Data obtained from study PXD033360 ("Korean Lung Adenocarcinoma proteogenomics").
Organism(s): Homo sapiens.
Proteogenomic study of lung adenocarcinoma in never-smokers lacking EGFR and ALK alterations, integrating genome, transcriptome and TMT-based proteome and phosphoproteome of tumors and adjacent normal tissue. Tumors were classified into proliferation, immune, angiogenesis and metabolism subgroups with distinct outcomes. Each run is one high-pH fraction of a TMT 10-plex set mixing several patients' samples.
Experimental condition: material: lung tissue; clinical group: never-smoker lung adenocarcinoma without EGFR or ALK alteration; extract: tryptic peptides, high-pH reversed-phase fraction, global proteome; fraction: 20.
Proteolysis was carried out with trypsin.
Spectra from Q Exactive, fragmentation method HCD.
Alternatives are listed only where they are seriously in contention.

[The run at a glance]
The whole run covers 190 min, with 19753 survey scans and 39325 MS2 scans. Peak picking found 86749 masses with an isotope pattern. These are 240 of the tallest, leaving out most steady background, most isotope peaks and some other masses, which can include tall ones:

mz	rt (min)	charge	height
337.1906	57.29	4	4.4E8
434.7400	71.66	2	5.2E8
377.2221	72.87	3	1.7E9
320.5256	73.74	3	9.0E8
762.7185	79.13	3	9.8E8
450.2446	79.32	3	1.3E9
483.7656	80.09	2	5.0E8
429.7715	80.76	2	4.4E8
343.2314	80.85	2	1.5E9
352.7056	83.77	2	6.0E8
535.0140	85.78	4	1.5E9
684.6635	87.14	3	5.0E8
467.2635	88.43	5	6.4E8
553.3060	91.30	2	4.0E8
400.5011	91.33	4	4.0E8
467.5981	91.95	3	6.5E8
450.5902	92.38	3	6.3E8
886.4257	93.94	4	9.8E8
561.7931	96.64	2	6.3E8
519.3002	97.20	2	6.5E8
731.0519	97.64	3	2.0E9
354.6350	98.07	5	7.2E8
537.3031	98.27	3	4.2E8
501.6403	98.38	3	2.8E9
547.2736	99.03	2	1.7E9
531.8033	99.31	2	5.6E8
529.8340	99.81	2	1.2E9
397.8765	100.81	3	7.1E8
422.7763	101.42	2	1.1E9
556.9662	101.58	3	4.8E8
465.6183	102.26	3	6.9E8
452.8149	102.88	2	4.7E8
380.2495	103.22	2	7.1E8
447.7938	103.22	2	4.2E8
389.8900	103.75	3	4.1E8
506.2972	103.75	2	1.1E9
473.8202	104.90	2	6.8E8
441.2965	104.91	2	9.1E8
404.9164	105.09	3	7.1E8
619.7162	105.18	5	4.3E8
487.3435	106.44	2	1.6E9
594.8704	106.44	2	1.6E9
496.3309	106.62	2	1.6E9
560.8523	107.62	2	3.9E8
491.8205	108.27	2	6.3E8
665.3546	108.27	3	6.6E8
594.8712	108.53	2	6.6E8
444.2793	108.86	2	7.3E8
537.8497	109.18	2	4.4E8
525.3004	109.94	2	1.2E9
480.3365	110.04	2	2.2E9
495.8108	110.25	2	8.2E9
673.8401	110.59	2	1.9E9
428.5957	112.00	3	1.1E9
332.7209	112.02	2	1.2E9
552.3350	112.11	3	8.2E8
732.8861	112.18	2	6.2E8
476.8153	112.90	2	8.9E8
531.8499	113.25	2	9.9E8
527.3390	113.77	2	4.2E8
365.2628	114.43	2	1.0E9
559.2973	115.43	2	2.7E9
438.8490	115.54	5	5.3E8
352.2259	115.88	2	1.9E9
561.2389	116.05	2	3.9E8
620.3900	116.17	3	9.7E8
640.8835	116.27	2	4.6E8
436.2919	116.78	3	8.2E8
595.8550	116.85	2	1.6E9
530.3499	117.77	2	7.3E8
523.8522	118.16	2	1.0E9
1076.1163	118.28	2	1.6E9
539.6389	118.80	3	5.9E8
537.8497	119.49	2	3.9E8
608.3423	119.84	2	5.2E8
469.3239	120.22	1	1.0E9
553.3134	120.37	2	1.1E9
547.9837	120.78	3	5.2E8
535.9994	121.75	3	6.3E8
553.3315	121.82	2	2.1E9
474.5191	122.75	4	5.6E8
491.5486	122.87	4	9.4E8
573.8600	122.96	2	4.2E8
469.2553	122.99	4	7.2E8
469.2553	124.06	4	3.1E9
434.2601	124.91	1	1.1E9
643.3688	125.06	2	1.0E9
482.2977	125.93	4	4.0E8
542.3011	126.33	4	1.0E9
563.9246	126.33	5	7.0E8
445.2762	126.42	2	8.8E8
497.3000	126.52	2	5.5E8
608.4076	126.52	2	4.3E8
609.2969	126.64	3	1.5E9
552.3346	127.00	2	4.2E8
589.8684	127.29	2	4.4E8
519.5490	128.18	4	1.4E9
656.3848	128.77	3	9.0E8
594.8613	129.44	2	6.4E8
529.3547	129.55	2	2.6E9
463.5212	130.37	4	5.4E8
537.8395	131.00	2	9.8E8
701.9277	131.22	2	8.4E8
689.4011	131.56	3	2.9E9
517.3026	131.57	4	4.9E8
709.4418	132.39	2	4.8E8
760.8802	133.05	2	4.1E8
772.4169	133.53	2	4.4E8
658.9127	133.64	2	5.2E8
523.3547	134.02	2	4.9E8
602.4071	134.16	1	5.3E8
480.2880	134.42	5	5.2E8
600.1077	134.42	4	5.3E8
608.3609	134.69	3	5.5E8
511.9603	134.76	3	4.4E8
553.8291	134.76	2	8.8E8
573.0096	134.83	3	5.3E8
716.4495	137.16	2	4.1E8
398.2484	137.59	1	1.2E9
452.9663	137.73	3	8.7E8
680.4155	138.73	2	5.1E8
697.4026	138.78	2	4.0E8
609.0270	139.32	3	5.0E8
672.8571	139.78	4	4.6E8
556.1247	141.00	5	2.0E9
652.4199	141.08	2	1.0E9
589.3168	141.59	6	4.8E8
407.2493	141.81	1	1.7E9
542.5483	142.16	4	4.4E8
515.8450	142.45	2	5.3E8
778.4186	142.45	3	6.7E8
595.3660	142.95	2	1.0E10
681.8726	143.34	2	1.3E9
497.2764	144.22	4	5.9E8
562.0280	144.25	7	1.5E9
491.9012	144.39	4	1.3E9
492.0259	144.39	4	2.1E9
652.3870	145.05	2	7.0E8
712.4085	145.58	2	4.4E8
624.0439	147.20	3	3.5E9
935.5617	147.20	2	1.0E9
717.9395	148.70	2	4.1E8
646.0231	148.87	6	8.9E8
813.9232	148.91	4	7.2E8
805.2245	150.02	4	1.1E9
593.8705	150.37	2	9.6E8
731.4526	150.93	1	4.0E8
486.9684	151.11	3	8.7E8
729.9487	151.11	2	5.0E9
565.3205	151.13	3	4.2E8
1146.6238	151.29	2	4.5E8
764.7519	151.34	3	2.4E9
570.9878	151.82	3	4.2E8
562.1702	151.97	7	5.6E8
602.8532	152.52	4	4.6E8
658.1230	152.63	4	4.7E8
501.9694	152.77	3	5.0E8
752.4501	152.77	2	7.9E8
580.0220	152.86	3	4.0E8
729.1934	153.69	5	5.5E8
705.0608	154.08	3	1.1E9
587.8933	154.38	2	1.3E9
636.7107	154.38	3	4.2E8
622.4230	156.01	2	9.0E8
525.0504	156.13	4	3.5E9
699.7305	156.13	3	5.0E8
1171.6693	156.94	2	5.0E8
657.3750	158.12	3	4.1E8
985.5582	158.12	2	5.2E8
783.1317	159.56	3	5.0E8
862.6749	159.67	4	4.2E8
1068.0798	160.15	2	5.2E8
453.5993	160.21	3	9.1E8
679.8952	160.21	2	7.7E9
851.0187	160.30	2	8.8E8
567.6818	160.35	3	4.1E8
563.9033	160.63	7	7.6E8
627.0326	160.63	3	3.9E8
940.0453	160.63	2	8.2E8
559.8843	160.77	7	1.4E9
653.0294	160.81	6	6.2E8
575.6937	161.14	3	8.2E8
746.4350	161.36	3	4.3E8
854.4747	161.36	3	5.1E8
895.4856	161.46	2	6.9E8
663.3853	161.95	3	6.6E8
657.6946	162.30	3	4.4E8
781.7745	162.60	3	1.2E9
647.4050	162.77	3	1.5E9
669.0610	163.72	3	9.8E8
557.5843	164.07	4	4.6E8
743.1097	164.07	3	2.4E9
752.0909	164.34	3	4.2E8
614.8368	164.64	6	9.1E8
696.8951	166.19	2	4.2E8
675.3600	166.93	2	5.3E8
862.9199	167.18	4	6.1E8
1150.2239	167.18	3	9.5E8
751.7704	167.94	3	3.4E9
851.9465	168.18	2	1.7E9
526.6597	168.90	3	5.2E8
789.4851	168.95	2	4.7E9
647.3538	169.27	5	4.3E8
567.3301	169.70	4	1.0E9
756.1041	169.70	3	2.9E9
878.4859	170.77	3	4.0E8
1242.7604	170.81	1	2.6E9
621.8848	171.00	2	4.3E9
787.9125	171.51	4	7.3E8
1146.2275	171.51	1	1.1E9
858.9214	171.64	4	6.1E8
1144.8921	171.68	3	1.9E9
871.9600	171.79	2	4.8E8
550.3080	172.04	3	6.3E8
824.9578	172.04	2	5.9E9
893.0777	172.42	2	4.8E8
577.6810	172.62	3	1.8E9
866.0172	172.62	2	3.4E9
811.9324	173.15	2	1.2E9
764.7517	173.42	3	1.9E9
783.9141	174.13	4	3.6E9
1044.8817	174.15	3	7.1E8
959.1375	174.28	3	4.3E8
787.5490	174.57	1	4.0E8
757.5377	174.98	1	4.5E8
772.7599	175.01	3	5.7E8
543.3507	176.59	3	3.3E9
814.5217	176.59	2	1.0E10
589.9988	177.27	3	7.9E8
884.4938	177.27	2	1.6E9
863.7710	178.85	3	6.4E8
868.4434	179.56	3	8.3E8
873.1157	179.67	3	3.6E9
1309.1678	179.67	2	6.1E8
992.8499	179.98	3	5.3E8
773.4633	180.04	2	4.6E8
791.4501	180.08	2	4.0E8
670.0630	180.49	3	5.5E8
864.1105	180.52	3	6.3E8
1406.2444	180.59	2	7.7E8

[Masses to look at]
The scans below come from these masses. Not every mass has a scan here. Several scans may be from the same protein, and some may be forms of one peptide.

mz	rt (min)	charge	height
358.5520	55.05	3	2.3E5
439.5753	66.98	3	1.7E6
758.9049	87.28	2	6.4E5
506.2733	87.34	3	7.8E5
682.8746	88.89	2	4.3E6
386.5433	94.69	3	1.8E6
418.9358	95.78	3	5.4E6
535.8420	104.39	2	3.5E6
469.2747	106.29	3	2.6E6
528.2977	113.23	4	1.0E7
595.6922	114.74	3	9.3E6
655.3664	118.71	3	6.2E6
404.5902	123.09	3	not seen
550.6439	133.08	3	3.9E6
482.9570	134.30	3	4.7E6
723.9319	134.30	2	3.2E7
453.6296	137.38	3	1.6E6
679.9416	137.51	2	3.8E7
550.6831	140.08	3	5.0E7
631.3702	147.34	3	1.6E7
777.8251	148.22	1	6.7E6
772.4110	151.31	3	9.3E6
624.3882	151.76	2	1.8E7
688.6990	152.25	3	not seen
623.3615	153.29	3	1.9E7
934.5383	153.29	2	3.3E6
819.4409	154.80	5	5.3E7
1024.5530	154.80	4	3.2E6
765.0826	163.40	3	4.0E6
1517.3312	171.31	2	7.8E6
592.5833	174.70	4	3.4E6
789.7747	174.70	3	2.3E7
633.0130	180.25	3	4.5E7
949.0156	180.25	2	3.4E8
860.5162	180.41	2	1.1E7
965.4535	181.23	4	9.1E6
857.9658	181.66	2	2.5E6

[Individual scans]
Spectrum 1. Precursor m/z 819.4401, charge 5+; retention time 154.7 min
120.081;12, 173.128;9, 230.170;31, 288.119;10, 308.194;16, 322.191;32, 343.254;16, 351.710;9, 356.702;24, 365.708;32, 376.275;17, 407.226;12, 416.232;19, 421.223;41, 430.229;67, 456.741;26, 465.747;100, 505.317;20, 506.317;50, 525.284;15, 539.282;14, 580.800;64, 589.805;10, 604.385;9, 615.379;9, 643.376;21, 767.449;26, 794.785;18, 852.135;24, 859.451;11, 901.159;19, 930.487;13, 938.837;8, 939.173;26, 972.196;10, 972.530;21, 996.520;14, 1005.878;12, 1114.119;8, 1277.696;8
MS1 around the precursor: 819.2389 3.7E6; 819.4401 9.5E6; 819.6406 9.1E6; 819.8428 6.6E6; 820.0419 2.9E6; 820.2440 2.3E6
Best candidate: [TMT6plex]-LYHSEAFTVNFGDTEEAK[TMT6plex]K[TMT6plex]QINDYVEK[TMT6plex] via the M+1 peak (95%); alternatively [TMT6plex]-LYHSEAFTVN[Deamidated]FGDTEEAK[TMT6plex]K[TMT6plex]QINDYVEK[TMT6plex] (5%)
Either deamidation, or the instrument picked a heavier isotope.
Protein: Alpha-1-antitrypsin (SERPINA1, P01009)
Fragment annotation for the first candidate:
376.28 → y1
505.32 → y2
604.39 → y3
767.45 → y4
996.52 → y6
794.79 → y14 3+
852.14 → y16 3+
901.16 → y17 3+
939.17 → y18 3+
972.20 → y19 3+
1005.88 → y20 3+
343.25 → b1
506.32 → b2
643.38 → b3
322.19 → b3 2+
365.71 → b4 2+
859.45 → b5
430.23 → b5 2+
930.49 → b6
465.75 → b6 2+
539.28 → b7 2+
589.81 → b8 2+
356.70 → b4-H2O 2+
421.22 → b5-H2O 2+
456.74 → b6-H2O 2+
580.80 → b8-H2O 2+
615.38 → a3
288.12 → internal SEA
120.08 → imm F
230.17 → intact tag
972.53 → y19 3+ isotope

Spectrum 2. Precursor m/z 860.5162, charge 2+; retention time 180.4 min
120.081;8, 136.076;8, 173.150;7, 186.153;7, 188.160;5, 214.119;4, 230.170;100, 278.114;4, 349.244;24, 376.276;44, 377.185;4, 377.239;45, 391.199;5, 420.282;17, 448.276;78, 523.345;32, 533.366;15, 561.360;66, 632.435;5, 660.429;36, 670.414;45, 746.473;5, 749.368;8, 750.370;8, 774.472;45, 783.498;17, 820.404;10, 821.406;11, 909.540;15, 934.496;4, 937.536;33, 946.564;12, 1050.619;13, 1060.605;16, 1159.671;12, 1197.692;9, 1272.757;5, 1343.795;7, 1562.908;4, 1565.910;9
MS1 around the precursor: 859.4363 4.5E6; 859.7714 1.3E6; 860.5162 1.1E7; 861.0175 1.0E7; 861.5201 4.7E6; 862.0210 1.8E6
Best candidate: [TMT6plex]-FALVNYIFFK[TMT6plex] (99%)
Protein: Alpha-1-antitrypsin (SERPINA1, P01009)
Fragment annotation:
376.28 → y1
523.35 → y2
670.41 → y3
783.50 → y4
946.56 → y5
1060.61 → y6
1159.67 → y7
1272.76 → y8
1343.80 → y9
377.24 → b1
448.28 → b2
561.36 → b3
660.43 → b4
774.47 → b5
937.54 → b6
1050.62 → b7
1197.69 → b8
349.24 → a1
420.28 → a2
533.37 → a3
632.44 → a4
746.47 → a5
909.54 → a6
214.12 → internal VN
278.11 → internal NY
377.19 → internal VNY
391.20 → internal NYI
120.08 → imm F
136.08 → imm Y
230.17 → intact tag

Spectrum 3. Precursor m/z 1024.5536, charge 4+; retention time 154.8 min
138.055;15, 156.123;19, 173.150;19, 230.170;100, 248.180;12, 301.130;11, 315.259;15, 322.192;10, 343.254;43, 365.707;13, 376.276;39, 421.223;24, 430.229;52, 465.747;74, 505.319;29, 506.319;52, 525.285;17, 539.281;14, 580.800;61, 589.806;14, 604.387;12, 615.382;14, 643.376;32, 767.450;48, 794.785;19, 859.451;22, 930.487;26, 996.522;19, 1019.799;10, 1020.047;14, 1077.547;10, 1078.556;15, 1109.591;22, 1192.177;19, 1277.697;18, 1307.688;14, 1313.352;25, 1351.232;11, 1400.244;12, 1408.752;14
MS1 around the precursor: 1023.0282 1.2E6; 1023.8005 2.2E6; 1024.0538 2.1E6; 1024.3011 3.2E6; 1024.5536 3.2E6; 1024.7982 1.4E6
Best candidate: [TMT6plex]-LYHSEAFTVNFGDTEEAK[TMT6plex]K[TMT6plex]QINDYVEK[TMT6plex] via the M+3 peak (90%); alternatively [TMT6plex]-LYHSEAFTVN[Deamidated]FGDTEEAK[TMT6plex]K[TMT6plex]QINDYVEK[TMT6plex] via the M+2 peak (5%)
Either deamidation, or the instrument picked a heavier isotope.
Protein: Alpha-1-antitrypsin (SERPINA1, P01009)
Fragment annotation for the first candidate:
376.28 → y1
505.32 → y2
604.39 → y3
767.45 → y4
996.52 → y6
794.79 → y14 3+
1351.23 → y17 2+
343.25 → b1
506.32 → b2
643.38 → b3
322.19 → b3 2+
365.71 → b4 2+
859.45 → b5
430.23 → b5 2+
930.49 → b6
465.75 → b6 2+
1077.55 → b7
539.28 → b7 2+
589.81 → b8 2+
421.22 → b5-H2O 2+
580.80 → b8-H2O 2+
315.26 → a1
615.38 → a3
301.13 → internal YH
230.17 → intact tag
1078.56 → b7 isotope

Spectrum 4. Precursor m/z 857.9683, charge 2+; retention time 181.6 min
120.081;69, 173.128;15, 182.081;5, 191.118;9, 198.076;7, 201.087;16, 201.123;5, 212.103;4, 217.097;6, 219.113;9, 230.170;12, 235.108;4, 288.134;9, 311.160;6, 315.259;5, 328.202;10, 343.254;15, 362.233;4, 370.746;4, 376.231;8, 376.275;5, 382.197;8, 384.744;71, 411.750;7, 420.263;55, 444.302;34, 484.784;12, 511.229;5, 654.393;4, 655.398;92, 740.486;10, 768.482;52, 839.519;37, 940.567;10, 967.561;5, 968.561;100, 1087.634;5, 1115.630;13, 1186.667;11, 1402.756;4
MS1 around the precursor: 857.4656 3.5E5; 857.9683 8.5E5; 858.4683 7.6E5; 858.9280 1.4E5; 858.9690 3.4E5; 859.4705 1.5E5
Best candidate: [TMT6plex]-ITPNLAEFAFSLY (99%)
Protein: Alpha-1-antitrypsin (SERPINA1, P01009)
Fragment annotation:
182.08 → y1
382.20 → y3
343.25 → b1
444.30 → b2
655.40 → b4
768.48 → b5
839.52 → b6
968.56 → b7
1115.63 → b8
1186.67 → b9
1402.76 → b11-H2O
315.26 → a1
740.49 → a5
940.57 → a7
1087.63 → a8
173.13 → internal SL-CO
191.12 → internal FA-CO
201.09 → internal AE
201.12 → internal SL
212.10 → internal PN
217.10 → internal FS-H2O
219.11 → internal FA
235.11 → internal FS
120.08 → imm F
230.17 → intact tag

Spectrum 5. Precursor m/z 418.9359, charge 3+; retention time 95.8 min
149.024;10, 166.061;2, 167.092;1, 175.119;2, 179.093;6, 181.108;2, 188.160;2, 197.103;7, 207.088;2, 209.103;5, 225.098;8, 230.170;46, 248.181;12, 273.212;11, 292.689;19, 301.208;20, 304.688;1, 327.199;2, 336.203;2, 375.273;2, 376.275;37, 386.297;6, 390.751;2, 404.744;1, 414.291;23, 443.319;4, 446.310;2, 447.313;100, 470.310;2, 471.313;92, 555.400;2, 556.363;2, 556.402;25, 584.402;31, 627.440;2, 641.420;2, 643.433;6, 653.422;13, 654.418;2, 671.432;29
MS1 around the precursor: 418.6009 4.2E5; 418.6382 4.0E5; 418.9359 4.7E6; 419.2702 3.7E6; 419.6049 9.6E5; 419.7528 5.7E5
Best candidate: [TMT6plex]-ALGISHAK[TMT6plex] (99%)
Protein: ATP-dependent RNA helicase DHX30 (DHX30, Q7L2E3)
Fragment annotation:
376.28 → y1
447.31 → y2
292.69 → y3 2+
336.20 → y4 2+
301.21 → b1
414.29 → b2
471.31 → b3
584.40 → b4
671.43 → b5
404.74 → b6 2+
327.20 → y4-H2O 2+
653.42 → b5-H2O
273.21 → a1
386.30 → a2
443.32 → a3
556.40 → a4
643.43 → a5
181.11 → internal HA-CO
197.10 → internal SH-CO
207.09 → internal SH-H2O
209.10 → internal HA
225.10 → internal SH
230.17 → intact tag

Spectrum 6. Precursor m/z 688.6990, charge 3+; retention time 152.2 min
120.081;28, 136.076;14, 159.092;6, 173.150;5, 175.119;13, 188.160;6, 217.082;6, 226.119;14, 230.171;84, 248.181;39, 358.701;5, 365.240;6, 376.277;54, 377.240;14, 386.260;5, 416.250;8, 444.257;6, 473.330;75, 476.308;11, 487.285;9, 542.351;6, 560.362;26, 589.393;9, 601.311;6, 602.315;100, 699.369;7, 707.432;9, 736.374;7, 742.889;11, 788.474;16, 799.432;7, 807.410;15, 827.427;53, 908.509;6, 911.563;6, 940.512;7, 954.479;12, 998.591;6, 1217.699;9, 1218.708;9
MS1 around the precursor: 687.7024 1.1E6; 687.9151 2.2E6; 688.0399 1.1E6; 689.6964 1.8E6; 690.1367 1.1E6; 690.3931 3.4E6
Best candidate: [TMT6plex]-WADPQISESNFSPK[TMT6plex] (99%)
Protein: ADP-ribose pyrophosphatase, mitochondrial (NUDT9, Q9BW91)
Fragment annotation:
376.28 → y1
473.33 → y2
560.36 → y3
707.43 → y4
908.51 → y6
416.25 → b1
487.29 → b2
602.32 → b3
699.37 → b4
827.43 → b5
940.51 → b6
542.35 → y3-H2O
799.43 → a5
217.08 → internal SE
226.12 → internal PQ
120.08 → imm F
159.09 → imm W
230.17 → intact tag

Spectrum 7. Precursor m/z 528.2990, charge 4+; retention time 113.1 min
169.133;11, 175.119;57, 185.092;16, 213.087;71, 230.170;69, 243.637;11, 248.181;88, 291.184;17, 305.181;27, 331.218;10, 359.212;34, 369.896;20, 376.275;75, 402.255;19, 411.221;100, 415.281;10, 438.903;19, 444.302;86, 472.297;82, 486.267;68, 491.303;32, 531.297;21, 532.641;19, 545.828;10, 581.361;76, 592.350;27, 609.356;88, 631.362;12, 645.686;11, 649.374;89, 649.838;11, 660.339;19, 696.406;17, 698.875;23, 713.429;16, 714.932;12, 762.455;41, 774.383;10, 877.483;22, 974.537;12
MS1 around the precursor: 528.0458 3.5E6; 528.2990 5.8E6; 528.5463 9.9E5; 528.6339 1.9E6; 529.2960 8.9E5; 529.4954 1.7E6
Best candidate: [TMT6plex]-TAEENLDRRVPIPVDR via the M+1 peak (99%)
Protein: Glycerol-3-phosphate dehydrogenase, mitochondrial (GPD2, P43304)
Fragment annotation:
175.12 → y1
486.27 → y4
243.64 → y4 2+
696.41 → y6
369.90 → y9 3+
331.22 → b1
402.26 → b2
531.30 → b3
660.34 → b4
774.38 → b5
438.90 → b9 3+
645.69 → b15 3+
545.83 → y9-NH3 2+
698.88 → b10-NH3 2+
230.17 → intact tag

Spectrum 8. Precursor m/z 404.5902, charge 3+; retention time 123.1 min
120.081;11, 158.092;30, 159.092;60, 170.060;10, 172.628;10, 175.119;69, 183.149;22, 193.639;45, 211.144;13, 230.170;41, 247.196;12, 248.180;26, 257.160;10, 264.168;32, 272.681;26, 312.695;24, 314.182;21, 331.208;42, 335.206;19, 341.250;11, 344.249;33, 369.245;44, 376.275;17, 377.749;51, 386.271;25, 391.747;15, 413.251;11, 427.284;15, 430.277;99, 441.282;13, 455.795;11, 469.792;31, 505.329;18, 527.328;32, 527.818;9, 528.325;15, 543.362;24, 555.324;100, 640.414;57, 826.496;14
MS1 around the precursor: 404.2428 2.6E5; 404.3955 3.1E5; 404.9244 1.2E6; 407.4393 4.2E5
Best candidate: [TMT6plex]-RWPIVGVR (99%)
Protein: Glycerol-3-phosphate dehydrogenase, mitochondrial (GPD2, P43304)
Fragment annotation:
175.12 → y1
331.21 → y3
430.28 → y4
543.36 → y5
640.41 → y6
826.50 → y7
386.27 → b1
193.64 → b1 2+
335.21 → b3 2+
391.75 → b4 2+
441.28 → b5 2+
469.79 → b6 2+
158.09 → y1-NH3
257.16 → y2-NH3
314.18 → y3-NH3
413.25 → y4-NH3
555.32 → b2-NH3
183.15 → internal PI-CO
211.14 → internal PI
159.09 → imm W
230.17 → intact tag

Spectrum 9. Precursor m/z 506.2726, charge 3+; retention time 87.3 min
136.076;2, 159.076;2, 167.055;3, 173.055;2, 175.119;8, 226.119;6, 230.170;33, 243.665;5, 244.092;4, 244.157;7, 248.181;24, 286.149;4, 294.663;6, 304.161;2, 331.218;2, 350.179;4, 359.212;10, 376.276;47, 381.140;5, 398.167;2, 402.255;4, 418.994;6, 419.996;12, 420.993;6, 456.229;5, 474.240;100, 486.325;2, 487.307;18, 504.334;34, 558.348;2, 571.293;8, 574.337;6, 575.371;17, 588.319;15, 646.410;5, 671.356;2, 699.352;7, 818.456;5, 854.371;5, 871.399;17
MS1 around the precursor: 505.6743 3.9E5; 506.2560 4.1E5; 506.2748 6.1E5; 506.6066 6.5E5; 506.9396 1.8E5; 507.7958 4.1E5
Best candidate: [TMT6plex]-EDPQGDAAQK[TMT6plex] (99%)
Protein: Alpha-1-antitrypsin (SERPINA1, P01009)
Fragment annotation:
376.28 → y1
504.33 → y2
575.37 → y3
646.41 → y4
818.46 → y6
359.21 → b1
474.24 → b2
571.29 → b3
699.35 → b4
871.40 → b6
486.33 → y2-H2O
487.31 → y2-NH3
244.16 → y2-NH3 2+
558.35 → y3-NH3
456.23 → b2-H2O
854.37 → b6-NH3
331.22 → a1
671.36 → a4
173.06 → internal GD
226.12 → internal PQ
244.09 → internal GDA
398.17 → internal DPQG
230.17 → intact tag

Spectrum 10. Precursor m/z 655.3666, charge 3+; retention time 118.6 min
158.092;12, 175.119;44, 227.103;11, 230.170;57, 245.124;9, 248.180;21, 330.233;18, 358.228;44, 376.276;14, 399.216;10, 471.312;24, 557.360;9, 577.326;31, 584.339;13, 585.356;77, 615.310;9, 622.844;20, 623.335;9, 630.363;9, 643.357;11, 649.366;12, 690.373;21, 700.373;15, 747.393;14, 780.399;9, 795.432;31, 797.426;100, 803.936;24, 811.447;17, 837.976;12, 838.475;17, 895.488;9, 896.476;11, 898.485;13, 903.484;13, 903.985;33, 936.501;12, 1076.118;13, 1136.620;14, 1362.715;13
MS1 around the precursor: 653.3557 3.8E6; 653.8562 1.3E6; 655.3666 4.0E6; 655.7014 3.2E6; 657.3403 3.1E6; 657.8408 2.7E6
Best candidate: [TMT6plex]-QLNPESIRPGGPGGLSR (99%)
Protein: ATP-dependent RNA helicase DHX30 (DHX30, Q7L2E3)
Fragment annotation:
175.12 → y1
643.36 → y7
700.37 → y8
797.43 → y9
399.22 → y9 2+
577.33 → y12 2+
690.37 → y14 2+
747.39 → y15 2+
803.94 → y16 2+
358.23 → b1
471.31 → b2
585.36 → b3
811.45 → b5
898.49 → b6
584.34 → b8 2+
795.43 → b14 2+
895.49 → b16 2+
158.09 → y1-NH3
245.12 → y2-NH3
780.40 → y9-NH3
936.50 → y10-NH3
1136.62 → y12-NH3
1362.72 → y14-NH3
330.23 → a1
557.36 → a3
649.37 → prec-H2O 3+
227.10 → internal PE
230.17 → intact tag

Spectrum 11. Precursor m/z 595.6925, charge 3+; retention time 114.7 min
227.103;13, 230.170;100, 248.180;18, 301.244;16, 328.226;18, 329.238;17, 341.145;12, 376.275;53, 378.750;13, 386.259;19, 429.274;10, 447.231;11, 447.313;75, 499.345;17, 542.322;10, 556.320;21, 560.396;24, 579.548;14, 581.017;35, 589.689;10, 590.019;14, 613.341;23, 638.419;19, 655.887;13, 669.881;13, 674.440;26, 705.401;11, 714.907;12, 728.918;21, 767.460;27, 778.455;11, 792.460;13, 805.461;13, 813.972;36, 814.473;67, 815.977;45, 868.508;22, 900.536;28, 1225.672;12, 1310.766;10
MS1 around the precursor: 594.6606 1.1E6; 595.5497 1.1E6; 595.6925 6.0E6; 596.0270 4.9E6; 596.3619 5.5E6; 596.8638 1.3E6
Best candidate: [TMT6plex]-VGIRETPENLAK[TMT6plex] (99%)
Protein: Phenylalanine--tRNA ligase beta subunit (FARSB, Q9NSD9)
Fragment annotation:
376.28 → y1
447.31 → y2
560.40 → y3
674.44 → y4
900.54 → y6
728.92 → y11 2+
329.24 → b1
386.26 → b2
499.35 → b3
328.23 → b4 2+
556.32 → b8 2+
1225.67 → b9
613.34 → b9 2+
669.88 → b10 2+
705.40 → b11 2+
638.42 → b4-NH3
767.46 → b5-NH3
868.51 → b6-NH3
301.24 → a1
589.69 → prec-H2O 3+
590.02 → prec-NH3 3+
227.10 → internal PE
341.15 → internal PEN
230.17 → intact tag

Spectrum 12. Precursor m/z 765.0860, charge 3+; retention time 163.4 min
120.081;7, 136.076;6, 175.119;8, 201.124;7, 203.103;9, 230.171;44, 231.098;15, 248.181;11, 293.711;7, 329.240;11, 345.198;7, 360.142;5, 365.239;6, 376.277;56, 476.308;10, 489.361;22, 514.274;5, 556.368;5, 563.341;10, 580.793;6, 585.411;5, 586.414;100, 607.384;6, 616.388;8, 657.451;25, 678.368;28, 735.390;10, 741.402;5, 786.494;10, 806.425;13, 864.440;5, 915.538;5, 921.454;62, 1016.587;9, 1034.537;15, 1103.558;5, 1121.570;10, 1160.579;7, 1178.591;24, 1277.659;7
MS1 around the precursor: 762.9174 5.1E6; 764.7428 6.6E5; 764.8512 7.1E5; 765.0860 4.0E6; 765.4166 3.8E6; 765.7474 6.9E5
Best candidate: [TMT6plex]-VFSN[Deamidated]GADLSGVTEEAPLK[TMT6plex] (99%)
Protein: Alpha-1-antitrypsin (SERPINA1, P01009)
Fragment annotation:
376.28 → y1
489.36 → y2
586.41 → y3
293.71 → y3 2+
657.45 → y4
786.49 → y5
915.54 → y6
1016.59 → y7
329.24 → b1
476.31 → b2
563.34 → b3
678.37 → b4
735.39 → b5
806.43 → b6
921.45 → b7
1034.54 → b8
1121.57 → b9
1178.59 → b10
1277.66 → b11
1103.56 → b9-H2O
1160.58 → b10-H2O
201.12 → internal LS
203.10 → internal TE-CO
231.10 → internal TE
360.14 → internal TEE
120.08 → imm F
230.17 → intact tag

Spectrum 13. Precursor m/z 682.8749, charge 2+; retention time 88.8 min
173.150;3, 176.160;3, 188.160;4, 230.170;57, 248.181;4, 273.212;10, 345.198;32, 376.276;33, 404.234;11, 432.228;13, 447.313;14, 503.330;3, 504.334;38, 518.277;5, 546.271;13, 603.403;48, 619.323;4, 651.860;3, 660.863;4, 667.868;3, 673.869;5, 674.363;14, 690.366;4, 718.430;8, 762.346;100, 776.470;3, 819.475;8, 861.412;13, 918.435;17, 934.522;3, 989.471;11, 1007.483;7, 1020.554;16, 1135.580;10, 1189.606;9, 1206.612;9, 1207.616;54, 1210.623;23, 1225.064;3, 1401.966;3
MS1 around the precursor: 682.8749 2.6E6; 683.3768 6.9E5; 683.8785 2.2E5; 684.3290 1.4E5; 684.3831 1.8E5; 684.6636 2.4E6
Best candidate: [TMT6plex]-DSNTDVGAK[TMT6plex] (99%)
Protein: Phenylalanine--tRNA ligase beta subunit (FARSB, Q9NSD9)
Fragment annotation:
376.28 → y1
447.31 → y2
504.33 → y3
603.40 → y4
718.43 → y5
819.48 → y6
1020.55 → y8
345.20 → b1
432.23 → b2
546.27 → b3
762.35 → b5
861.41 → b6
918.44 → b7
989.47 → b8
404.23 → a2
518.28 → a3
673.87 → prec-H2O 2+
674.36 → prec-NH3 2+
230.17 → intact tag

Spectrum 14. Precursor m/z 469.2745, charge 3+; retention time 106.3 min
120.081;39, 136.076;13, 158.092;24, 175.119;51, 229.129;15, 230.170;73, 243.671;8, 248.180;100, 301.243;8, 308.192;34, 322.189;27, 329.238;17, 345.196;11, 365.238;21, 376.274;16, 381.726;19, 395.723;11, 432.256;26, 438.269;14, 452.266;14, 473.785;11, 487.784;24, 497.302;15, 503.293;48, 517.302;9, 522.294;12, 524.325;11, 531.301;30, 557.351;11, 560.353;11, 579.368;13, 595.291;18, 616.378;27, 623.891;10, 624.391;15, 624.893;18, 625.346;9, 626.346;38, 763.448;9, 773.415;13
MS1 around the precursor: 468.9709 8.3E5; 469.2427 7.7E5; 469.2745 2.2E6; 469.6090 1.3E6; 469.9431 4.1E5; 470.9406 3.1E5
Best candidate: [TMT6plex]-RQEFLASVAR (99%)
Protein: Ankyrin repeat and IBR domain-containing protein 1 (ANKIB1, Q9P2G1)
Fragment annotation:
175.12 → y1
432.26 → y4
503.29 → y5
616.38 → y6
763.45 → y7
322.19 → b3 2+
395.72 → b4 2+
452.27 → b5 2+
487.78 → b6 2+
531.30 → b7 2+
158.09 → y1-NH3
229.13 → y2-NH3
497.30 → b2-NH3
626.35 → b3-NH3
773.42 → b4-NH3
522.29 → b7-H2O 2+
120.08 → imm F
230.17 → intact tag

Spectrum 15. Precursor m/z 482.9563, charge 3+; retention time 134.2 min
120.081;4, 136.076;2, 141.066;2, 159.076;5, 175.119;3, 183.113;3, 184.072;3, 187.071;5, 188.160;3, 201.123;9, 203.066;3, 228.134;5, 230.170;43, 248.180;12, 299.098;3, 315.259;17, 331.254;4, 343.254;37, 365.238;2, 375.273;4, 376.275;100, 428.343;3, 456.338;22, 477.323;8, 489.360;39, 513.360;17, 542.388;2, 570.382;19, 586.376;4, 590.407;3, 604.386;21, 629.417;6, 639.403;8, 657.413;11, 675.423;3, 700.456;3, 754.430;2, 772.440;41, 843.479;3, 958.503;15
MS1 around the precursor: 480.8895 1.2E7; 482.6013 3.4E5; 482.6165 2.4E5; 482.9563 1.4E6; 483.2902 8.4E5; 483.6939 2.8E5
Best candidate: [TMT6plex]-IIGGSDADIK[TMT6plex] (99%)
Protein: Complement C1s subcomponent (C1S, P09871)
Fragment annotation:
376.28 → y1
489.36 → y2
604.39 → y3
675.42 → y4
343.25 → b1
456.34 → b2
513.36 → b3
570.38 → b4
657.41 → b5
772.44 → b6
843.48 → b7
958.50 → b8
586.38 → y3-H2O
639.40 → b5-H2O
754.43 → b6-H2O
315.26 → a1
428.34 → a2
542.39 → a4
629.42 → a5
159.08 → internal DA-CO
187.07 → internal DA
203.07 → internal SD
228.13 → internal IGG
230.17 → intact tag

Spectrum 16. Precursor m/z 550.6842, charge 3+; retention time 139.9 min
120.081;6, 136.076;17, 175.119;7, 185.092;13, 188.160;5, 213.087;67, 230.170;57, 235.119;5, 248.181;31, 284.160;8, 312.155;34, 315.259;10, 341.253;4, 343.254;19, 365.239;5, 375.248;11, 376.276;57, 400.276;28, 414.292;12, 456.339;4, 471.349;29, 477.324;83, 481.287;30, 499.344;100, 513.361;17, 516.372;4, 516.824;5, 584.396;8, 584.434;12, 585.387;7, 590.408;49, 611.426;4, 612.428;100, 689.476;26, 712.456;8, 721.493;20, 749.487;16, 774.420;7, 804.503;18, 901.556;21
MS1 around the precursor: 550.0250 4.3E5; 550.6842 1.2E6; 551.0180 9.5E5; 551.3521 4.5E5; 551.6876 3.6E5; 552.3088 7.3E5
Best candidate: [TMT6plex]-LGVLHPDVITK[TMT6plex] (99%)
Protein: Phenylalanine--tRNA ligase beta subunit (FARSB, Q9NSD9)
Fragment annotation:
376.28 → y1
477.32 → y2
590.41 → y3
689.48 → y4
804.50 → y5
901.56 → y6
343.25 → b1
400.28 → b2
499.34 → b3
612.43 → b4
749.49 → b5
375.25 → b5 2+
481.29 → b7 2+
315.26 → a1
471.35 → a3
584.43 → a4
721.49 → a5
185.09 → internal PD-CO
213.09 → internal PD
235.12 → internal HP
312.16 → internal PDV
230.17 → intact tag

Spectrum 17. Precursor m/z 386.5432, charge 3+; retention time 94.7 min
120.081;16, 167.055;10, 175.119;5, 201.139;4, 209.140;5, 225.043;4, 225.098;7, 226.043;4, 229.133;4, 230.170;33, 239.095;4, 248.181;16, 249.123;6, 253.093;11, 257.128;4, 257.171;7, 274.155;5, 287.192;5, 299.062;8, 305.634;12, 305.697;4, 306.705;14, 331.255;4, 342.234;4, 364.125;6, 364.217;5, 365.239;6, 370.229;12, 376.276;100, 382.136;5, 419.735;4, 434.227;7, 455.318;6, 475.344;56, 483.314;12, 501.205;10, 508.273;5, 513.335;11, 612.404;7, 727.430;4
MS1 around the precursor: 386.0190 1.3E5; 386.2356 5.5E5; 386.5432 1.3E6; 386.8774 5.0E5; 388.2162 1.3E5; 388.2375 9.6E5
Best candidate: no peptide assigned

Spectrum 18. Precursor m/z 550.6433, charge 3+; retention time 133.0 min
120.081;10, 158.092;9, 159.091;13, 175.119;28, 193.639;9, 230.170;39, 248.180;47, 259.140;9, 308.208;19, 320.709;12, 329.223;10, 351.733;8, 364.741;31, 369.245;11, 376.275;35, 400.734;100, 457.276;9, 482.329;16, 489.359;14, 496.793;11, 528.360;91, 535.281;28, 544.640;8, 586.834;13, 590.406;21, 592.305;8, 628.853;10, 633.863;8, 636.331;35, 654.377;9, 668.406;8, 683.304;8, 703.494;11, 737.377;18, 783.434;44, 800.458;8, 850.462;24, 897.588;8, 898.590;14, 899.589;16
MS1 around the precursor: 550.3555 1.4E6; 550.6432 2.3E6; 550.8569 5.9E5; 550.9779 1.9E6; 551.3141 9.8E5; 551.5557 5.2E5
Best candidate: [TMT6plex]-RLWDLTTGTTTR (99%)
Protein: Small ribosomal subunit protein RACK1 (RACK1, P63244)
Fragment annotation:
175.12 → y1
535.28 → y5
636.33 → y6
737.38 → y7
850.46 → y8
193.64 → b1 2+
800.46 → b4
400.73 → b4 2+
457.28 → b5 2+
586.83 → b8 2+
158.09 → y1-NH3
259.14 → y2-NH3
482.33 → b2-NH3
668.41 → b3-NH3
783.43 → b4-NH3
544.64 → prec-H2O 3+
159.09 → imm W
230.17 → intact tag

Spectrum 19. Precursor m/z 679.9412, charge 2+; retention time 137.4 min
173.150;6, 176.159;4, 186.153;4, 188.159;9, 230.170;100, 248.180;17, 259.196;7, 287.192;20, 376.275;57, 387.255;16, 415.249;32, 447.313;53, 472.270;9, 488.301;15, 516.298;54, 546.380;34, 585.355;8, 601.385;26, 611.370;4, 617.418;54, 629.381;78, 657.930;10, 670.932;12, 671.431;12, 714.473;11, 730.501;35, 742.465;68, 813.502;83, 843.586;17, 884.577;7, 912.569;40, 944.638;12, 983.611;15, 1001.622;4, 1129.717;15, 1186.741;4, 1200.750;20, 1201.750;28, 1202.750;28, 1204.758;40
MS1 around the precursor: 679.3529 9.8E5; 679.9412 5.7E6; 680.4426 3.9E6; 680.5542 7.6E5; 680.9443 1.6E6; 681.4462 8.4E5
Best candidate: [TMT6plex]-GQTLLAVAK[TMT6plex] (99%)
Protein: Leucine-rich alpha-2-glycoprotein (LRG1, P02750)
Fragment annotation:
376.28 → y1
447.31 → y2
546.38 → y3
617.42 → y4
730.50 → y5
843.59 → y6
944.64 → y7
287.19 → b1
415.25 → b2
516.30 → b3
629.38 → b4
742.47 → b5
813.50 → b6
912.57 → b7
983.61 → b8
611.37 → b4-H2O
259.20 → a1
387.26 → a2
488.30 → a3
601.39 → a4
714.47 → a5
884.58 → a7
670.93 → prec-H2O 2+
671.43 → prec-NH3 2+
230.17 → intact tag

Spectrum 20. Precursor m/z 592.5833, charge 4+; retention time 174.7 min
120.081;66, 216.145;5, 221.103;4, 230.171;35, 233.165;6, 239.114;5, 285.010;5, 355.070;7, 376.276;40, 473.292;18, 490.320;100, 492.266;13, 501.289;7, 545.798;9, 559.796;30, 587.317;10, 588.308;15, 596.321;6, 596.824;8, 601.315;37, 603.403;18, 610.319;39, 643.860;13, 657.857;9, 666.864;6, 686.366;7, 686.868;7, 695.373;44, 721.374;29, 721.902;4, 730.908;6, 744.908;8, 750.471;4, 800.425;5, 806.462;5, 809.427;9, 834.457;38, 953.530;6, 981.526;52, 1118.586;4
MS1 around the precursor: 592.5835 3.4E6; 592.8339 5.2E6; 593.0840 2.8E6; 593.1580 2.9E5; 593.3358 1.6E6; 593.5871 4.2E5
Best candidate: [TMT6plex]-FDTQLFHTIGVEFLNK[TMT6plex] (99%)
Protein: Ras-related protein Rab-9A (RAB9A, P51151)
Fragment annotation:
376.28 → y1
490.32 → y2
603.40 → y3
750.47 → y4
492.27 → b2
721.37 → b4
834.46 → b5
981.53 → b6
1118.59 → b7
559.80 → b7 2+
610.32 → b8 2+
666.86 → b9 2+
695.37 → b10 2+
744.91 → b11 2+
809.43 → b12 2+
473.29 → y2-NH3
601.32 → b8-H2O 2+
657.86 → b9-H2O 2+
686.37 → b10-H2O 2+
800.43 → b12-H2O 2+
806.46 → a5
953.53 → a6
221.10 → internal HT-H2O
239.11 → internal HT
120.08 → imm F
230.17 → intact tag
686.87 → b10-H2O 2+ isotope

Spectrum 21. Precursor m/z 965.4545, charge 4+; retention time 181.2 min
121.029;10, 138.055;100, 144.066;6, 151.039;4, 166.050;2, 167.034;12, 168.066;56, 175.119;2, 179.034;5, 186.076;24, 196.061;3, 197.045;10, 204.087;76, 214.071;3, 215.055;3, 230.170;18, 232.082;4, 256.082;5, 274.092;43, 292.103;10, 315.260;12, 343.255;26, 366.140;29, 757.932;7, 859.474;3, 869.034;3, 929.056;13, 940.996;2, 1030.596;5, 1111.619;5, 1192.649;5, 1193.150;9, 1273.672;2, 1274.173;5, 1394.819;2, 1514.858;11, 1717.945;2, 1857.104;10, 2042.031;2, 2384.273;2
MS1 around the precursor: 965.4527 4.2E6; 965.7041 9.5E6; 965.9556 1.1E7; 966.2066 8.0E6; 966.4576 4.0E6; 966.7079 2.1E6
Best candidate: no peptide assigned

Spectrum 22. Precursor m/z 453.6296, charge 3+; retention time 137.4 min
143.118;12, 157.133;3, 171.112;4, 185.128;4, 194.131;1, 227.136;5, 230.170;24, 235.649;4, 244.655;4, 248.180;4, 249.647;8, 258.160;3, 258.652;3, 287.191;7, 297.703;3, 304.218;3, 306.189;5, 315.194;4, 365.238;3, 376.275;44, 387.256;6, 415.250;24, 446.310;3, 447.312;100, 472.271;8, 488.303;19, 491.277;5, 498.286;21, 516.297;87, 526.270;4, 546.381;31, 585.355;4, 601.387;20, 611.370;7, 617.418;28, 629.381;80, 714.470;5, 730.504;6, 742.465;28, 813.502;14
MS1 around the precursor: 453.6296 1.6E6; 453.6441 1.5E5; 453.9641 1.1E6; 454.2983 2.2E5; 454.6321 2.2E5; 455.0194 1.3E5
The same neutral mass as scan 19, at another charge and at about the same time. Shared peaks include that scan's b4, b5, b6, y1, y2, y3, y4 and y5.
Best candidate: [TMT6plex]-GQTLLAVAK[TMT6plex] (99%)
Protein: Leucine-rich alpha-2-glycoprotein (LRG1, P02750)
Fragment annotation:
376.28 → y1
447.31 → y2
546.38 → y3
617.42 → y4
730.50 → y5
287.19 → b1
415.25 → b2
516.30 → b3
629.38 → b4
742.47 → b5
813.50 → b6
498.29 → b3-H2O
611.37 → b4-H2O
387.26 → a2
488.30 → a3
601.39 → a4
714.47 → a5
143.12 → internal AV-CO
157.13 → internal LA-CO
171.11 → internal AV
185.13 → internal LA
230.17 → intact tag

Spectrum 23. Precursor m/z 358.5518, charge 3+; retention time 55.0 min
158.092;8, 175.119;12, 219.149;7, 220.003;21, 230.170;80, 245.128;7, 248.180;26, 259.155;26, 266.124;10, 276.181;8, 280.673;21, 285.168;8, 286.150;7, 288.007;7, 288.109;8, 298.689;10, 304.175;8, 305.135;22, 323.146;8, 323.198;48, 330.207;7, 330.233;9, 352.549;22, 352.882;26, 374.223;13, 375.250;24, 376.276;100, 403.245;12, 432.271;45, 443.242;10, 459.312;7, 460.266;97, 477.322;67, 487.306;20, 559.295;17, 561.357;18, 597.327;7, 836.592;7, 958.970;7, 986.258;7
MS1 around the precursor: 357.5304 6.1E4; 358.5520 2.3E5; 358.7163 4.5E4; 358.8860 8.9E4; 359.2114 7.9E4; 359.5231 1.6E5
Best candidate: RFVGHTK[TMT6plex] (98%)
Protein: Small ribosomal subunit protein RACK1 (RACK1, P63244)
Fragment annotation:
376.28 → y1
477.32 → y2
304.18 → b2
403.25 → b3
460.27 → b4
597.33 → b5
459.31 → y2-H2O
298.69 → y3-H2O 2+
443.24 → b4-NH3
276.18 → a2
375.25 → a3
432.27 → a4
352.55 → prec-H2O 3+
230.17 → intact tag
352.88 → prec-H2O 3+ isotope

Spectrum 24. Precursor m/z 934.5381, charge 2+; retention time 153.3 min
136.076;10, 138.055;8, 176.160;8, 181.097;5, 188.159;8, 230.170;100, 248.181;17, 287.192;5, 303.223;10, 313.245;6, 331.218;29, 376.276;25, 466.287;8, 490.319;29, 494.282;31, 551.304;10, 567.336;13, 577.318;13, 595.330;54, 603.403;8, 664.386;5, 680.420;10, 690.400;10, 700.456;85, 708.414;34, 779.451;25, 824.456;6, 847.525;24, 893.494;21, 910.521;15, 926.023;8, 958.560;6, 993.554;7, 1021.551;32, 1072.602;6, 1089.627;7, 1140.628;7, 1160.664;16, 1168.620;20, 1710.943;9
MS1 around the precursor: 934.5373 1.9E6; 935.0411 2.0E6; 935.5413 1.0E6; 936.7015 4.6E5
Best candidate: [TMT6plex]-TYTIANQFPLNK[TMT6plex] (99%)
Protein: Phenylalanine--tRNA ligase beta subunit (FARSB, Q9NSD9)
Fragment annotation:
376.28 → y1
490.32 → y2
603.40 → y3
700.46 → y4
847.53 → y5
1089.63 → y7
1160.66 → y8
331.22 → b1
494.28 → b2
595.33 → b3
708.41 → b4
779.45 → b5
893.49 → b6
1021.55 → b7
1168.62 → b8
958.56 → y6-NH3
1072.60 → y7-NH3
577.32 → b3-H2O
690.40 → b4-H2O
303.22 → a1
466.29 → a2
567.34 → a3
680.42 → a4
993.55 → a7
1140.63 → a8
926.02 → prec-NH3 2+
136.08 → imm Y
230.17 → intact tag

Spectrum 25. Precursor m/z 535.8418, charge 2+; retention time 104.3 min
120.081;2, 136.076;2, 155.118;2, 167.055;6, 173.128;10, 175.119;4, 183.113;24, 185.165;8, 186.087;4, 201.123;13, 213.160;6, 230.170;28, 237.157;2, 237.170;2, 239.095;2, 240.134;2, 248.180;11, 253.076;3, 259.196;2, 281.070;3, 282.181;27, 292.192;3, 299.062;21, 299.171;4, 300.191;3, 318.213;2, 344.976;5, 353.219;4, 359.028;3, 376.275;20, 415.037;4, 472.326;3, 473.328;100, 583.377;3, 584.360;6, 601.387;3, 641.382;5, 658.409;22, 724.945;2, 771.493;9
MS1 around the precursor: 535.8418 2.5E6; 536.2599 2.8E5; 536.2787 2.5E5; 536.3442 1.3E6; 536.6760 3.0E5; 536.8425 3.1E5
Best candidate: VTVLGQPK[TMT6plex] (99%)
Protein: Immunoglobulin lambda-1 light chain (P0DOX8) (or a close relative)
Fragment annotation:
376.28 → y1
473.33 → y2
601.39 → y3
658.41 → y4
771.49 → y5
201.12 → b2
300.19 → b3
583.38 → y3-H2O
584.36 → y3-NH3
641.38 → y4-NH3
183.11 → b2-H2O
282.18 → b3-H2O
173.13 → a2
185.17 → internal VL-CO
186.09 → internal GQ
213.16 → internal VL
299.17 → internal LGQ
230.17 → intact tag

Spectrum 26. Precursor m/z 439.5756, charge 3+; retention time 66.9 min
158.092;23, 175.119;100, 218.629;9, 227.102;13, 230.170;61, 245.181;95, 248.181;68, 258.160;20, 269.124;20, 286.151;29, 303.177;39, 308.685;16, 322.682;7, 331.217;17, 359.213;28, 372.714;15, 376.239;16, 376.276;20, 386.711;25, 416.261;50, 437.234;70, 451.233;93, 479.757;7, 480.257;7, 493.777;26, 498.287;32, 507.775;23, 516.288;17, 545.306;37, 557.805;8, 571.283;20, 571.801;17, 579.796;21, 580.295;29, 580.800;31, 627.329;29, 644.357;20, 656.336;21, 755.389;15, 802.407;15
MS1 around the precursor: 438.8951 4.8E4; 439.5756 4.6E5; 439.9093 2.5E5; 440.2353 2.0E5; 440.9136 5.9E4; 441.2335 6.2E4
Best candidate: [TMT6plex]-EREQELQR (99%)
Protein: Uncharacterized protein MISP3 (MISP3, Q96FF7)
Fragment annotation:
175.12 → y1
303.18 → y2
416.26 → y3
545.31 → y4
802.41 → y6
479.76 → y7 2+
359.21 → b1
258.16 → b2 2+
644.36 → b3
322.68 → b3 2+
386.71 → b4 2+
451.23 → b5 2+
507.78 → b6 2+
571.80 → b7 2+
158.09 → y1-NH3
286.15 → y2-NH3
656.34 → y5-NH3
498.29 → b2-NH3
627.33 → b3-NH3
755.39 → b4-NH3
331.22 → a1
230.17 → intact tag
480.26 → y7 2+ isotope

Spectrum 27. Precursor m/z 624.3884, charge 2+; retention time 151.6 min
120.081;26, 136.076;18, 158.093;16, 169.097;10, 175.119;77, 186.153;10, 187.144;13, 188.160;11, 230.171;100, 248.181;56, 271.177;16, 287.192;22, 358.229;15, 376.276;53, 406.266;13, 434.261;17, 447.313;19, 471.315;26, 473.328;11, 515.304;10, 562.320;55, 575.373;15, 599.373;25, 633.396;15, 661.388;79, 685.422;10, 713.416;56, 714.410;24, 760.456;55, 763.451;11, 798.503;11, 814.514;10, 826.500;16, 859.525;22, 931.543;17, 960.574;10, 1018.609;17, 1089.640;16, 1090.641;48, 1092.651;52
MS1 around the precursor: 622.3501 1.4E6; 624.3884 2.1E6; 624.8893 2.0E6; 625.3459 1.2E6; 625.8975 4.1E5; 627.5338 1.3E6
Best candidate: [TMT6plex]-GFQVVVTLR (99%)
Protein: Complement C1s subcomponent (C1S, P09871)
Fragment annotation:
175.12 → y1
814.51 → y7
287.19 → b1
434.26 → b2
562.32 → b3
661.39 → b4
760.46 → b5
859.53 → b6
960.57 → b7
158.09 → y1-NH3
271.18 → y2-NH3
406.27 → a2
633.40 → a4
120.08 → imm F
230.17 → intact tag

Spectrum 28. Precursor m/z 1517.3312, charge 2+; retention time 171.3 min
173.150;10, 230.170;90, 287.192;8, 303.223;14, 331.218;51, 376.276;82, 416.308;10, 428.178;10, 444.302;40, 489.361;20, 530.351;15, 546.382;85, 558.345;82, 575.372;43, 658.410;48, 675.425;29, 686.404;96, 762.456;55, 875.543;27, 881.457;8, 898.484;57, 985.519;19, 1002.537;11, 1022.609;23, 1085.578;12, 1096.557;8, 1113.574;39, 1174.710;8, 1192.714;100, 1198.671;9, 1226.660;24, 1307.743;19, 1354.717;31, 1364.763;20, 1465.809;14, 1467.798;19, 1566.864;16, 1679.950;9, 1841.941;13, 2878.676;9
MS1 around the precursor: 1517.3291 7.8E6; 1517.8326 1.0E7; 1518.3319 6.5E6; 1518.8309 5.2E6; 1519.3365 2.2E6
Best candidate: [TMT6plex]-TLNQPDSQLQLTTGN[Deamidated]GLFLSEGLK[TMT6plex] (99%)
Protein: Alpha-1-antitrypsin (SERPINA1, P01009)
Fragment annotation:
376.28 → y1
489.36 → y2
546.38 → y3
675.43 → y4
762.46 → y5
875.54 → y6
1022.61 → y7
1192.71 → y9
1307.74 → y10
1364.76 → y11
1465.81 → y12
1566.86 → y13
1679.95 → y14
331.22 → b1
444.30 → b2
558.35 → b3
686.40 → b4
898.48 → b6
985.52 → b7
1113.57 → b8
1226.66 → b9
1354.72 → b10
1467.80 → b11
1841.94 → b15
1174.71 → y9-H2O
881.46 → b6-NH3
1096.56 → b8-NH3
303.22 → a1
416.31 → a2
530.35 → a3
658.41 → a4
1085.58 → a8
1198.67 → a9
428.18 → internal QPDS
230.17 → intact tag

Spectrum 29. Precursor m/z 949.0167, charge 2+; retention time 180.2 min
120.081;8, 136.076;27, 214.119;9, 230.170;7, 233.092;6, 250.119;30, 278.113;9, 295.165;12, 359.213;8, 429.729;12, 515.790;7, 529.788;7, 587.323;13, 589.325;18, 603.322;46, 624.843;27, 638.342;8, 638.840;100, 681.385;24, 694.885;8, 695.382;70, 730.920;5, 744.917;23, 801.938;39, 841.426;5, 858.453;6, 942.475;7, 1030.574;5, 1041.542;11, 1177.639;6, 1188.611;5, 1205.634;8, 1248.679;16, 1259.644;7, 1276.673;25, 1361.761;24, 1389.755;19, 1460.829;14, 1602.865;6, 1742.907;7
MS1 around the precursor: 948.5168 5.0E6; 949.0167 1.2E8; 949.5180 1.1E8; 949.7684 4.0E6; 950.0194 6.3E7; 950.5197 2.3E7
Best candidate: [TMT6plex]-ELDRDTVFALVNYI (99%)
Protein: Alpha-1-antitrypsin (SERPINA1, P01009)
Fragment annotation:
295.17 → y2
359.21 → b1
587.32 → b3
858.45 → b5
529.79 → b7 2+
1205.63 → b8
603.32 → b8 2+
1276.67 → b9
638.84 → b9 2+
1389.76 → b10
695.38 → b10 2+
744.92 → b11 2+
1602.87 → b12
801.94 → b12 2+
841.43 → b5-NH3
942.48 → b6-NH3
1041.54 → b7-NH3
1188.61 → b8-NH3
1259.64 → b9-NH3
1177.64 → a8
1248.68 → a9
1361.76 → a10
214.12 → internal VN
250.12 → internal NY-CO
278.11 → internal NY
120.08 → imm F
136.08 → imm Y
230.17 → intact tag

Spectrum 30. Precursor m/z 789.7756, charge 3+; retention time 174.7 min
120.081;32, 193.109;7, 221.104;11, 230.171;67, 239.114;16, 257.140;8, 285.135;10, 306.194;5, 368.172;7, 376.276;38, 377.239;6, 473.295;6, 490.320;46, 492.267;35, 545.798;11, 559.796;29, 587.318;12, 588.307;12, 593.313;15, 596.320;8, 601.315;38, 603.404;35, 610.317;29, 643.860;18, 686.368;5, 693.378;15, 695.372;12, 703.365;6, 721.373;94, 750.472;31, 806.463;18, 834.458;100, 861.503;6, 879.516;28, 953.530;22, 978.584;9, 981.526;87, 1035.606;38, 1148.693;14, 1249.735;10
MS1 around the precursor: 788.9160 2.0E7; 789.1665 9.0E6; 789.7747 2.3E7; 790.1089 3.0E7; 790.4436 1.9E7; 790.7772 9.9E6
The same neutral mass as scan 20, at another charge and at about the same time. The peaks in common include scan 20's b6, b7 2+, b8 2+, b10 2+, y1, y2, y3 and y4.
Best candidate: [TMT6plex]-FDTQLFHTIGVEFLNK[TMT6plex] (99%)
Protein: Ras-related protein Rab-9A (RAB9A, P51151)
Fragment annotation:
376.28 → y1
490.32 → y2
603.40 → y3
750.47 → y4
879.52 → y5
978.58 → y6
1035.61 → y7
1148.69 → y8
1249.74 → y9
377.24 → b1
492.27 → b2
593.31 → b3
721.37 → b4
834.46 → b5
981.53 → b6
559.80 → b7 2+
610.32 → b8 2+
695.37 → b10 2+
473.30 → y2-NH3
861.50 → y5-H2O
703.37 → b4-H2O
601.32 → b8-H2O 2+
686.37 → b10-H2O 2+
693.38 → a4
806.46 → a5
953.53 → a6
221.10 → internal HT-H2O
239.11 → internal HT
257.14 → internal FH-CO
285.14 → internal FH
120.08 → imm F
230.17 → intact tag

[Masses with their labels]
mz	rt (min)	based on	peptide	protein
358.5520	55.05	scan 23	RFVGHTK[TMT6plex]	RACK1
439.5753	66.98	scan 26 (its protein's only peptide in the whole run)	[TMT6plex]-EREQELQR	MISP3 (rests on one peptide)
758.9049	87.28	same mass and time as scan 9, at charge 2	[TMT6plex]-EDPQGDAAQK[TMT6plex]	SERPINA1
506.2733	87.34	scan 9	[TMT6plex]-EDPQGDAAQK[TMT6plex]	SERPINA1
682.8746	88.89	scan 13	[TMT6plex]-DSNTDVGAK[TMT6plex]	FARSB
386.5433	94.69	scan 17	not assigned	-
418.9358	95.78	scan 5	[TMT6plex]-ALGISHAK[TMT6plex]	DHX30
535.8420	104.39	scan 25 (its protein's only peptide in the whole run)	VTVLGQPK[TMT6plex]	Immunoglobulin lambda-1 light chain (P0DOX8) (or a close relative) (rests on one peptide)
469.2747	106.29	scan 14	[TMT6plex]-RQEFLASVAR	ANKIB1
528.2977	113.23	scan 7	[TMT6plex]-TAEENLDRRVPIPVDR via the M+1 peak	GPD2
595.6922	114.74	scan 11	[TMT6plex]-VGIRETPENLAK[TMT6plex]	FARSB
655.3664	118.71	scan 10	[TMT6plex]-QLNPESIRPGGPGGLSR	DHX30
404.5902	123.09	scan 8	[TMT6plex]-RWPIVGVR	GPD2
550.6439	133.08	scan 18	[TMT6plex]-RLWDLTTGTTTR	RACK1
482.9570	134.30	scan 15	[TMT6plex]-IIGGSDADIK[TMT6plex]	C1S
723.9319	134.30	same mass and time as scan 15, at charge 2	[TMT6plex]-IIGGSDADIK[TMT6plex]	C1S
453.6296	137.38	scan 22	[TMT6plex]-GQTLLAVAK[TMT6plex]	LRG1
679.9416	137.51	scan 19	[TMT6plex]-GQTLLAVAK[TMT6plex]	LRG1
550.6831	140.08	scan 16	[TMT6plex]-LGVLHPDVITK[TMT6plex]	FARSB
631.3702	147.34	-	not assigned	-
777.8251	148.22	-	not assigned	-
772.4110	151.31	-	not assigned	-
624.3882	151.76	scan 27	[TMT6plex]-GFQVVVTLR	C1S
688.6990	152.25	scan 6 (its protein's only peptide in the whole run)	[TMT6plex]-WADPQISESNFSPK[TMT6plex]	NUDT9 (rests on one peptide)
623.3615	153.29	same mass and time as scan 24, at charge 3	[TMT6plex]-TYTIANQFPLNK[TMT6plex]	FARSB
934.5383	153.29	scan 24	[TMT6plex]-TYTIANQFPLNK[TMT6plex]	FARSB
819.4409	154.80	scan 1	[TMT6plex]-LYHSEAFTVNFGDTEEAK[TMT6plex]K[TMT6plex]QINDYVEK[TMT6plex] via the M+1 peak	SERPINA1
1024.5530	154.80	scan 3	[TMT6plex]-LYHSEAFTVNFGDTEEAK[TMT6plex]K[TMT6plex]QINDYVEK[TMT6plex] via the M+3 peak	SERPINA1
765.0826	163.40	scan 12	[TMT6plex]-VFSN[Deamidated]GADLSGVTEEAPLK[TMT6plex]	SERPINA1
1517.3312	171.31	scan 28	[TMT6plex]-TLNQPDSQLQLTTGN[Deamidated]GLFLSEGLK[TMT6plex]	SERPINA1
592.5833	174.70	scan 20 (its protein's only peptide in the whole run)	[TMT6plex]-FDTQLFHTIGVEFLNK[TMT6plex]	RAB9A (rests on one peptide)
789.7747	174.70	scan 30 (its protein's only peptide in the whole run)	[TMT6plex]-FDTQLFHTIGVEFLNK[TMT6plex]	RAB9A (rests on one peptide)
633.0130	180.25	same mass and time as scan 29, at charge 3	[TMT6plex]-ELDRDTVFALVNYI	SERPINA1
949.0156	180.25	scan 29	[TMT6plex]-ELDRDTVFALVNYI	SERPINA1
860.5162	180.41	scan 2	[TMT6plex]-FALVNYIFFK[TMT6plex]	SERPINA1
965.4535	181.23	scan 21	not assigned	-
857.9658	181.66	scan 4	[TMT6plex]-ITPNLAEFAFSLY	SERPINA1

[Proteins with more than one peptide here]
- Scans 1, 2, 3, 4, 9, 12, 28 and 29: 7 peptides of Alpha-1-antitrypsin (SERPINA1, P01009). These scans cover residues 25-34, 50-62, 126-149, 161-187, 199-215 and 335-352 of its 418 residues.
- Scans 5 and 10: 2 peptides of ATP-dependent RNA helicase DHX30 (DHX30, Q7L2E3). These scans cover residues 64-71 and 167-183 of its 1194 residues.
- Scans 7 and 8: 2 peptides of Glycerol-3-phosphate dehydrogenase, mitochondrial (GPD2, P43304). These scans cover residues 518-525 and 707-722 of its 727 residues.
- Scans 11, 13, 16 and 24: 4 peptides of Phenylalanine--tRNA ligase beta subunit (FARSB, Q9NSD9). These scans cover residues 318-329, 384-395, 484-492 and 561-571 of its 589 residues.
- Scans 15 and 27: 2 peptides of Complement C1s subcomponent (C1S, P09871). These scans cover residues 211-219 and 438-447 of its 688 residues.
- Scans 18 and 23: 2 peptides of Small ribosomal subunit protein RACK1 (RACK1, P63244). These scans cover residues 88-106 of its 317 residues.